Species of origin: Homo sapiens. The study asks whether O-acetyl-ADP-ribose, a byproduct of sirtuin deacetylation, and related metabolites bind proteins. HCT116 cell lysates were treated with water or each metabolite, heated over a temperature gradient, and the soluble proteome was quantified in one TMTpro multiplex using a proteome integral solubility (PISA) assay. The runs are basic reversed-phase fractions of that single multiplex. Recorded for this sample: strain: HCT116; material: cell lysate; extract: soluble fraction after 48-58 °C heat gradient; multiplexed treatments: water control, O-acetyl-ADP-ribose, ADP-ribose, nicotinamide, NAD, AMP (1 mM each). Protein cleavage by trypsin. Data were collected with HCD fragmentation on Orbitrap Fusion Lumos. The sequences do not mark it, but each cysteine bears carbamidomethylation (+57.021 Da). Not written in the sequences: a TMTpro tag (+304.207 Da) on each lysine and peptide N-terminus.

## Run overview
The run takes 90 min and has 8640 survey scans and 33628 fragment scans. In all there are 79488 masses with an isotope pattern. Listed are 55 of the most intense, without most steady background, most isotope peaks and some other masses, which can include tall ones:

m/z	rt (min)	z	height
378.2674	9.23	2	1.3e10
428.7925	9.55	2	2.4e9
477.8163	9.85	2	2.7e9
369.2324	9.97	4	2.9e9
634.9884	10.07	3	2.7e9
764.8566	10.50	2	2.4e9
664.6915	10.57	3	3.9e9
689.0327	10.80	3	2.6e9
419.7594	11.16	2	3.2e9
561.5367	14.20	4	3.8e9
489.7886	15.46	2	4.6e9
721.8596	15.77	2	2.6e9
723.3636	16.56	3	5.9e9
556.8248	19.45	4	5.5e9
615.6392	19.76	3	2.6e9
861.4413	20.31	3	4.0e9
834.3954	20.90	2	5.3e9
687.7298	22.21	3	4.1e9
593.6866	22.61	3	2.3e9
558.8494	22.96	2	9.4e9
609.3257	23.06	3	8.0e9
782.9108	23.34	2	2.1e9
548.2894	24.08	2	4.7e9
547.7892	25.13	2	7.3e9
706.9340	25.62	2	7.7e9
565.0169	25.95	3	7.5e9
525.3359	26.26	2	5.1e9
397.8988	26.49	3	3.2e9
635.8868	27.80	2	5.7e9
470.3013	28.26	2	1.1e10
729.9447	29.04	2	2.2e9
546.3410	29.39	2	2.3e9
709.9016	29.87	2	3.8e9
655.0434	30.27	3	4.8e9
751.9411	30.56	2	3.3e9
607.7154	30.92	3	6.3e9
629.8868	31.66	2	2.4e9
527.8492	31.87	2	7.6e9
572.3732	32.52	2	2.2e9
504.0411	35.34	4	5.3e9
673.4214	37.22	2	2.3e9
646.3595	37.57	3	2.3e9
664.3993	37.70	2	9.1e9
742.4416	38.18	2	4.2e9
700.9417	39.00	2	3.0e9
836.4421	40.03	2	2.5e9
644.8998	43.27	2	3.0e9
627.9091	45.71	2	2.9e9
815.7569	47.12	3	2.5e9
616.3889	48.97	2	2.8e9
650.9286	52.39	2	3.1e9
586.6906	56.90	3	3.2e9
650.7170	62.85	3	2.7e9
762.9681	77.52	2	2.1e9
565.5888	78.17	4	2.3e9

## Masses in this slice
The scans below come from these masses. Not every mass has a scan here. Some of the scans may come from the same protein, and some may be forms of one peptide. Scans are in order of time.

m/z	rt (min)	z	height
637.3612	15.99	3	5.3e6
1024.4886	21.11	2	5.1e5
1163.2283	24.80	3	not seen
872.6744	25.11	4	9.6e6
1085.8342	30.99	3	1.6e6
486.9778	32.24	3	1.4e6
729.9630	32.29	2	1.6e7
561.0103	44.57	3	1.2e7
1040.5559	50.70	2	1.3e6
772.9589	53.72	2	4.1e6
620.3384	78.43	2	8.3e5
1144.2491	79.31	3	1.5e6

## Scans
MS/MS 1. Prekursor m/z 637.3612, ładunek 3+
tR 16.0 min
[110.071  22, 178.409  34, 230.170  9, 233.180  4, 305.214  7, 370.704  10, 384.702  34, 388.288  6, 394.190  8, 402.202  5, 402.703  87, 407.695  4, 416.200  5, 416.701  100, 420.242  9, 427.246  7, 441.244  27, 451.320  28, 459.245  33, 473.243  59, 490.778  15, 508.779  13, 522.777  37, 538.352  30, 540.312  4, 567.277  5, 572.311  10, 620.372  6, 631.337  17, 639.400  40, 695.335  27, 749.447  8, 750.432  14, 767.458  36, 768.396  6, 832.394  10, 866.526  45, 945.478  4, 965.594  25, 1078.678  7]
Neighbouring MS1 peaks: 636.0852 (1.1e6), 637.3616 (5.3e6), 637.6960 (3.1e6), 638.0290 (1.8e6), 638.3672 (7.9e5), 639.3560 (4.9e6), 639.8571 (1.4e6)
Annotated peaks:
ion	m/z
immonium H	110.071
tag ion	305.214
b4-H2O++	407.695
b4++	416.701
b1	420.242
y1	451.320
b5++	473.243
b6++	522.777
y2	538.352
b2	567.277
b7++	572.311
b3-CH4SO	631.337
y3	639.400
b3	695.335
y4-H2O	749.447
y4-NH3	750.432
y4	767.458
b4-CH4SO	768.396
b4	832.394
y5	866.526
b5	945.478
y6	965.594
y7	1078.678
Candidates:
#1 DM(ox)QHLVVQTSK | 0.99
Protein: Furin (FURIN, P09958)

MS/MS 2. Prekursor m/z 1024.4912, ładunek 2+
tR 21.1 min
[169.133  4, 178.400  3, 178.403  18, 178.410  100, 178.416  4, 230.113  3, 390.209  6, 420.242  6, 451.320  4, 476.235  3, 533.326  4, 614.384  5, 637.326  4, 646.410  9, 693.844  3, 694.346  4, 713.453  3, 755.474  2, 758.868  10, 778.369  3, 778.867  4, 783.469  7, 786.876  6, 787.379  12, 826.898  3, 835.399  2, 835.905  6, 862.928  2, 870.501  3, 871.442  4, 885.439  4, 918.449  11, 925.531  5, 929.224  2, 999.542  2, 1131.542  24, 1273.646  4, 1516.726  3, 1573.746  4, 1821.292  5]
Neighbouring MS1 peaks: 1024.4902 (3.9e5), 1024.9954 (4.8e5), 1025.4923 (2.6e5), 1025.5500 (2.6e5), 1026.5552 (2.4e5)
Annotated peaks:
ion	m/z
b1	420.242
y5	476.235
b2	533.326
b3	646.410
b10++	693.844
b10++ M+1	694.346
a4	755.474
b12-NH3++	778.369
b12-NH3++ M+1	778.867
b4	783.469
b12++	786.876
b13-NH3++	826.898
b13++	835.399
b5	870.501
b6	999.542
Candidates:
#1 DLLHSEGSENEGPVSSS | 0.99
Protein: Serine/threonine-protein phosphatase 4 regulatory subunit 2 (PPP4R2, Q9NY27)

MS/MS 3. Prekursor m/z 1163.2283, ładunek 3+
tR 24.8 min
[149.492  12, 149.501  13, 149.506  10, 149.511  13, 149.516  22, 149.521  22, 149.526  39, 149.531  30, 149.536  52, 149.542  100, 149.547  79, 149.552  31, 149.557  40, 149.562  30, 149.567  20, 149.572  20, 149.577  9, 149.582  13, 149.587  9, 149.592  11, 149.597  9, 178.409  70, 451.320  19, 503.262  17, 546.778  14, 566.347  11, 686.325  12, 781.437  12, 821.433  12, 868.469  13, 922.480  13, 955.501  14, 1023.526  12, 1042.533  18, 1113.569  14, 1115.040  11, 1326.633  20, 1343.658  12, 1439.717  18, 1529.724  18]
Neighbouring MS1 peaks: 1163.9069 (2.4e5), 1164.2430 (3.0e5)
Annotated peaks:
ion	m/z
y1	451.320
y2	566.347
y4	781.437
b5	821.433
y5	868.469
b6	922.480
y6	955.501
b7	1023.526
y7	1042.533
y8	1113.569
b10	1326.633
y10	1343.658
b11	1439.717
y12	1529.724
Candidates:
#1 ETASQTTSSEISSVM(ox)VGETEASSSSQDK | 0.99
Protein: Serine/threonine-protein phosphatase 4 regulatory subunit 2 (PPP4R2, Q9NY27)

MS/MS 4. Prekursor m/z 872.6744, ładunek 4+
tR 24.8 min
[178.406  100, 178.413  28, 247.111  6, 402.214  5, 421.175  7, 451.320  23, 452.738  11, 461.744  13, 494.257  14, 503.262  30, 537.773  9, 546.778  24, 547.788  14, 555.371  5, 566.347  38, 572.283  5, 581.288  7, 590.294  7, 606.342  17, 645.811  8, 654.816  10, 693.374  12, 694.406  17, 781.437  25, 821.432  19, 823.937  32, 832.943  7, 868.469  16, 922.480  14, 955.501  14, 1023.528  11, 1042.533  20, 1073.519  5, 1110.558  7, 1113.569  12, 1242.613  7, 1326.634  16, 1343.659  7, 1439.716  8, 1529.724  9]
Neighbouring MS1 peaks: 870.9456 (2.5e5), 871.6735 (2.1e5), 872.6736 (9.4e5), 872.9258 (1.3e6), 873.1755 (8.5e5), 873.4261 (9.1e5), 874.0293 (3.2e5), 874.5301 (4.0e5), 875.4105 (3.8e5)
Same neutral mass as scan 3, in a different charge state and at about the same time. Recurring here: that scan's y2, y4, y5, y6, y7, y8, y10 and y12.
Annotated peaks:
ion	m/z
internal-VM(ox)	247.111
internal-SSVM(ox)	421.175
y1	451.320
y2	566.347
b3	606.342
b4	693.374
y3	694.406
y4	781.437
b5	821.432
y5	868.469
b6	922.480
y6	955.501
b7	1023.528
y7	1042.533
b8	1110.558
y8	1113.569
y9	1242.613
b10	1326.634
y10	1343.659
b11	1439.716
y12	1529.724
Candidates:
#1 ETASQTTSSEISSVM(ox)VGETEASSSSQDK | 0.99
Protein: Serine/threonine-protein phosphatase 4 regulatory subunit 2 (PPP4R2, Q9NY27)

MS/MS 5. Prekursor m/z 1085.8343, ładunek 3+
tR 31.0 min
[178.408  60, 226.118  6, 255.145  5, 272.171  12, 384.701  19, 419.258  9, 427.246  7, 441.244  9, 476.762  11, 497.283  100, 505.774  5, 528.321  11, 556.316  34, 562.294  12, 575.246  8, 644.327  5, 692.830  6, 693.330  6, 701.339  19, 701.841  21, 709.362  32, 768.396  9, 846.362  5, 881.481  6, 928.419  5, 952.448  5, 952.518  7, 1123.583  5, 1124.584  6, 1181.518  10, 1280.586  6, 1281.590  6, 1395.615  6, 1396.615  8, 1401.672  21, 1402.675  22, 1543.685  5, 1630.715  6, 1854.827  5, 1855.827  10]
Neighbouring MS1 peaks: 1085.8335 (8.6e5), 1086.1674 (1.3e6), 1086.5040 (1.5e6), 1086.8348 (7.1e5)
Annotated peaks:
ion	m/z
internal-PQ	226.118
y2-NH3	255.145
y2	272.171
b4++	384.701
b1	419.258
b5++	441.244
b6++	476.762
y4	497.283
a2	528.321
b2	556.316
b8++	562.294
internal-PGASFD	575.246
b10-NH3++	692.830
b10-NH3++ M+1	693.330
b10++	701.339
b10++ M+1	701.841
y6	709.362
b4	768.396
b5	881.481
y8	952.448
b6	952.518
b8	1123.583
b8 M+1	1124.584
y10	1181.518
y11	1280.586
y11 M+1	1281.590
y12	1395.615
y12 M+1	1396.615
b10	1401.672
b10 M+1	1402.675
y17	1854.827
y17 M+1	1855.827
Candidates:
#1 NHPDLAGNYDPGASFDVNDQDPDPQPR | 0.99
Protein: Furin (FURIN, P09958)

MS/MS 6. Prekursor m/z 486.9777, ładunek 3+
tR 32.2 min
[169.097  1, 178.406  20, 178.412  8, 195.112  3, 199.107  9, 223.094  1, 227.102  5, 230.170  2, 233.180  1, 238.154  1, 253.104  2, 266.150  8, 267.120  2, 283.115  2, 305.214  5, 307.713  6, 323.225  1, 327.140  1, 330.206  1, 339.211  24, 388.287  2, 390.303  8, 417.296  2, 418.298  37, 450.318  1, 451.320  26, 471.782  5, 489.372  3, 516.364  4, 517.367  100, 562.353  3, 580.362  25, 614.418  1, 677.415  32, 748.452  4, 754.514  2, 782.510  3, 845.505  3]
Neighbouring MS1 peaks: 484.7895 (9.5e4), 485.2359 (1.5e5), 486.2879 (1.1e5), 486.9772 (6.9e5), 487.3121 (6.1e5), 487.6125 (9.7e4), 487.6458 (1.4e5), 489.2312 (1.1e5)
Annotated peaks:
ion	m/z
internal-PA	169.097
internal-PP	195.112
internal-PE-CO	199.107
internal-PE	227.102
internal-PPA	266.150
tag ion	305.214
y3-H2O++	330.206
y3++	339.211
a1	390.303
b1	418.298
y1	451.320
y6++	471.782
a2	489.372
b2	517.367
y2-H2O	562.353
y2	580.362
b3	614.418
y3	677.415
y4	748.452
a5	754.514
b5	782.510
y5	845.505
Candidates:
#1 IVPPAPEK | 0.99
Protein: Sorting nexin-2 (SNX2, O60749)

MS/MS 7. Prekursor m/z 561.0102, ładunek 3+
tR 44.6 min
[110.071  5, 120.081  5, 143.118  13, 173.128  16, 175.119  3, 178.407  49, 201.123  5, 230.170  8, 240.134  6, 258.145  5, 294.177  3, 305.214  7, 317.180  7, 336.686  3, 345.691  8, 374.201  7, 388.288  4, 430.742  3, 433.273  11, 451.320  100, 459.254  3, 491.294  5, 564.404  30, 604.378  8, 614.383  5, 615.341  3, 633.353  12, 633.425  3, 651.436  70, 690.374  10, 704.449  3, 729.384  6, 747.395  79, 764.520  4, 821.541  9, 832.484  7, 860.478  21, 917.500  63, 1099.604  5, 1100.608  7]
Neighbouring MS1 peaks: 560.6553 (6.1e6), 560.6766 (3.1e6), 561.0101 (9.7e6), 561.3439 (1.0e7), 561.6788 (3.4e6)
Annotated peaks:
ion	m/z
internal-IS-CO	173.128
internal-IS	201.123
internal-GIS-H2O	240.134
internal-GIS	258.145
tag ion	305.214
b1	433.273
y1	451.320
y2	564.404
b3-H2O	615.341
b3	633.353
y3-H2O	633.425
y3	651.436
b4	690.374
b5-H2O	729.384
b5	747.395
y4	764.520
y5	821.541
a6	832.484
b6	860.478
b7	917.500
b9-H2O	1099.604
Candidates:
#1 QEAGGLGISIK | 0.99
Protein: Beta-2-syntrophin (SNTB2, Q13425)

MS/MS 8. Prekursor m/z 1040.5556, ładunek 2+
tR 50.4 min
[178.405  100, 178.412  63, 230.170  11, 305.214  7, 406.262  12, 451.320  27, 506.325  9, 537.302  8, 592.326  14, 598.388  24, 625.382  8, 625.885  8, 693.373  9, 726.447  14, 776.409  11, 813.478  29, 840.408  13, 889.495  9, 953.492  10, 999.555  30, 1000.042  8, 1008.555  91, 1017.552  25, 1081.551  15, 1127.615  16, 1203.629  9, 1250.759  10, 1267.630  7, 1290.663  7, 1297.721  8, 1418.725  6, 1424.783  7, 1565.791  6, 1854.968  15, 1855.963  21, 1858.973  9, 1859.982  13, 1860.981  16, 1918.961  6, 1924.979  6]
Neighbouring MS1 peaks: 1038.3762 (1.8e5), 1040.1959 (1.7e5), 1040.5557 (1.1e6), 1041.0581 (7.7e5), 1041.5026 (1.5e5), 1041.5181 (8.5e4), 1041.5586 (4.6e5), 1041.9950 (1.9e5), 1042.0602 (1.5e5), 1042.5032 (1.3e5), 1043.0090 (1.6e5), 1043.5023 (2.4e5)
Annotated peaks:
ion	m/z
tag ion	305.214
b1	406.262
y1	451.320
b3	592.326
y2	598.388
b4	693.373
y3	726.447
b5-CH4SO	776.409
y4	813.478
b5	840.408
b6-CH4SO	889.495
b6	953.492
y5	999.555
prec-CH4SO++	1008.555
b7-CH4SO	1017.552
b7	1081.551
y6	1127.615
b8-CH4SO	1203.629
b8	1267.630
b9-CH4SO	1290.663
b10-CH4SO	1418.725
y9-CH4SO	1424.783
b11-CH4SO	1565.791
Candidates:
#1 TGETM(ox)IQWSQFK | 0.99
Protein: Serine/threonine-protein phosphatase 4 regulatory subunit 2 (PPP4R2, Q9NY27)

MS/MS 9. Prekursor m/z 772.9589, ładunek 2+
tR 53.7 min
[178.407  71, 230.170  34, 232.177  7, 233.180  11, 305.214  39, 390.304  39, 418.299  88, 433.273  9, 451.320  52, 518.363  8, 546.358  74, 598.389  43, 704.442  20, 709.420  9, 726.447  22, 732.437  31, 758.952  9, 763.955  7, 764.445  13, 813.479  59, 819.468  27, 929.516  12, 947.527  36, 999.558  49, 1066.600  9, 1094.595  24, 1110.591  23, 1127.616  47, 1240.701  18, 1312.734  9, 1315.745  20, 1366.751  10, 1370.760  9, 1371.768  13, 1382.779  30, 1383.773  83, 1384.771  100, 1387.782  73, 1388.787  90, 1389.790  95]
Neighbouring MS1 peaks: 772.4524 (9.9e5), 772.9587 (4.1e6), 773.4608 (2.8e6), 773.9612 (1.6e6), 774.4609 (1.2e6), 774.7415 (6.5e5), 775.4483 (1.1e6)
Against scan 8, this peptide measures about 535.19 Da lighter. Shared peaks include scan 8's y1, y2, y3, y4, y5 and y6. Shifted by that mass: that scan's b6 to 418.299 (b1 here), b7 to 546.358 (b2 here), b8 to 732.437 (b3 here).
Annotated peaks:
ion	m/z
tag ion	305.214
a1	390.304
b1	418.299
y1	451.320
a2	518.363
b2	546.358
y2	598.389
a3	704.442
y3-NH3	709.420
y3	726.447
b3	732.437
prec-H2O++	763.955
prec-NH3++	764.445
y4	813.479
b4	819.468
b5-H2O	929.516
b5	947.527
y5	999.558
a6	1066.600
b6	1094.595
y6-NH3	1110.591
y6	1127.616
Candidates:
#1 IQWSQFK | 0.99
Protein: Serine/threonine-protein phosphatase 4 regulatory subunit 2 (PPP4R2, Q9NY27)

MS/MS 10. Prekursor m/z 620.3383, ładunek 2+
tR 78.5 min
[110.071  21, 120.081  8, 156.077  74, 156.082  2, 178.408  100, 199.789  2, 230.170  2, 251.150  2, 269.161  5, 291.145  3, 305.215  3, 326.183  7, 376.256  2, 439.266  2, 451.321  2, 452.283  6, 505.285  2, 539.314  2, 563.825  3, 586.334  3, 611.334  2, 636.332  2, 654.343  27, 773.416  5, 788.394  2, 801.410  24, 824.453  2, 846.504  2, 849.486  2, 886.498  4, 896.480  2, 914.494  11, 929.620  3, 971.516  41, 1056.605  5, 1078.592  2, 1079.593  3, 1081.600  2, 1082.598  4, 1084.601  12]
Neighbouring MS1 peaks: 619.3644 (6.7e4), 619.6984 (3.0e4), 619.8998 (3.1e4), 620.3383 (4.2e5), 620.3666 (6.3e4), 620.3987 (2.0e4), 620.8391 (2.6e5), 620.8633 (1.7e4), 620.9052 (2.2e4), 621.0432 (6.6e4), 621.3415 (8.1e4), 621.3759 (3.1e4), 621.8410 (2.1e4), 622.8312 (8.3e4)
Annotated peaks:
ion	m/z
immonium H	110.071
immonium F	120.081
y1	156.077
y2-H2O	251.150
y2	269.161
tag ion	305.215
y3	326.183
y4	439.266
b1	452.283
b2	539.314
y5	586.334
prec-H2O++	611.334
b3-H2O	636.332
b3	654.343
a4	773.416
y7	788.394
b4	801.410
a5	886.498
b5-H2O	896.480
b5	914.494
b6	971.516
a7	1056.605
b7	1084.601
Candidates:
#1 FSDFLGLH | 0.99
Protein: Sorting nexin-2 (SNX2, O60749)

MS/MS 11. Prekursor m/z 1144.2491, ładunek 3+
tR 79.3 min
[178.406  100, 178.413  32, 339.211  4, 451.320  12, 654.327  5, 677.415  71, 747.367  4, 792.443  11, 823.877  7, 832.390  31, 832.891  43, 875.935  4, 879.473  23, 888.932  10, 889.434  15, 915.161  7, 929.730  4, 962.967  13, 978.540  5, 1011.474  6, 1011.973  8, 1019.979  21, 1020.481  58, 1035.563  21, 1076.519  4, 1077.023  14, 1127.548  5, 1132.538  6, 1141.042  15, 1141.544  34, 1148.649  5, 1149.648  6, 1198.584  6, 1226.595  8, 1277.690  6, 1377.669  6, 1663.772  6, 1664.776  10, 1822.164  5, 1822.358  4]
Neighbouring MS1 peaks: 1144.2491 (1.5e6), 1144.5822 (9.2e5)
Annotated peaks:
ion	m/z
y3++	339.211
y1	451.320
y3	677.415
y4	792.443
b12-NH3++	823.877
b12++	832.390
b12++ M+1	832.891
y5	879.473
b13++	888.932
b13++ M+1	889.434
y6	978.540
b15-NH3++	1011.474
b15-NH3++ M+1	1011.973
b15++	1019.979
b15++ M+1	1020.481
y7	1035.563
b16++	1076.519
b16++ M+1	1077.023
b17-NH3++	1132.538
b17++	1141.042
b17++ M+1	1141.544
y8	1148.649
y8 M+1	1149.648
y9	1277.690
b9	1377.669
b12	1663.772
b12 M+1	1664.776
Candidates:
#1 SREEIEEEANGDIFDIEIGVSDPEK picked at isotope +2 | 0.99
Protein: Sorting nexin-2 (SNX2, O60749)

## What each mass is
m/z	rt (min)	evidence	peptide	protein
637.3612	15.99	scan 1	DM(ox)QHLVVQTSK	FURIN
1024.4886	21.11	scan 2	DLLHSEGSENEGPVSSS	PPP4R2
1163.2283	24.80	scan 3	ETASQTTSSEISSVM(ox)VGETEASSSSQDK	PPP4R2
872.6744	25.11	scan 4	ETASQTTSSEISSVM(ox)VGETEASSSSQDK	PPP4R2
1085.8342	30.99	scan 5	NHPDLAGNYDPGASFDVNDQDPDPQPR	FURIN
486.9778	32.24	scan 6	IVPPAPEK	SNX2
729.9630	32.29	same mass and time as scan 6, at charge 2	IVPPAPEK	SNX2
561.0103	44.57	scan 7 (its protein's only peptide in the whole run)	QEAGGLGISIK	SNTB2 (rests on one peptide)
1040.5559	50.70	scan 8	TGETM(ox)IQWSQFK	PPP4R2
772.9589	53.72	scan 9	IQWSQFK	PPP4R2
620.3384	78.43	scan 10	FSDFLGLH	SNX2
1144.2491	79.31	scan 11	SREEIEEEANGDIFDIEIGVSDPEK picked at isotope +2	SNX2

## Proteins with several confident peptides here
- Scans 1 and 5: 2 peptides of Furin (FURIN, P09958). These scans cover residues 159-185 and 392-402 of its 794 residues.
- Scans 2, 3, 4, 8 and 9: 4 peptides of Serine/threonine-protein phosphatase 4 regulatory subunit 2 (PPP4R2, Q9NY27). These scans cover residues 35-46, 258-285 and 357-373 of its 417 residues.
- Scans 6, 10 and 11: 3 peptides of Sorting nexin-2 (SNX2, O60749). These scans cover residues 127-151, 184-191 and 204-211 of its 519 residues.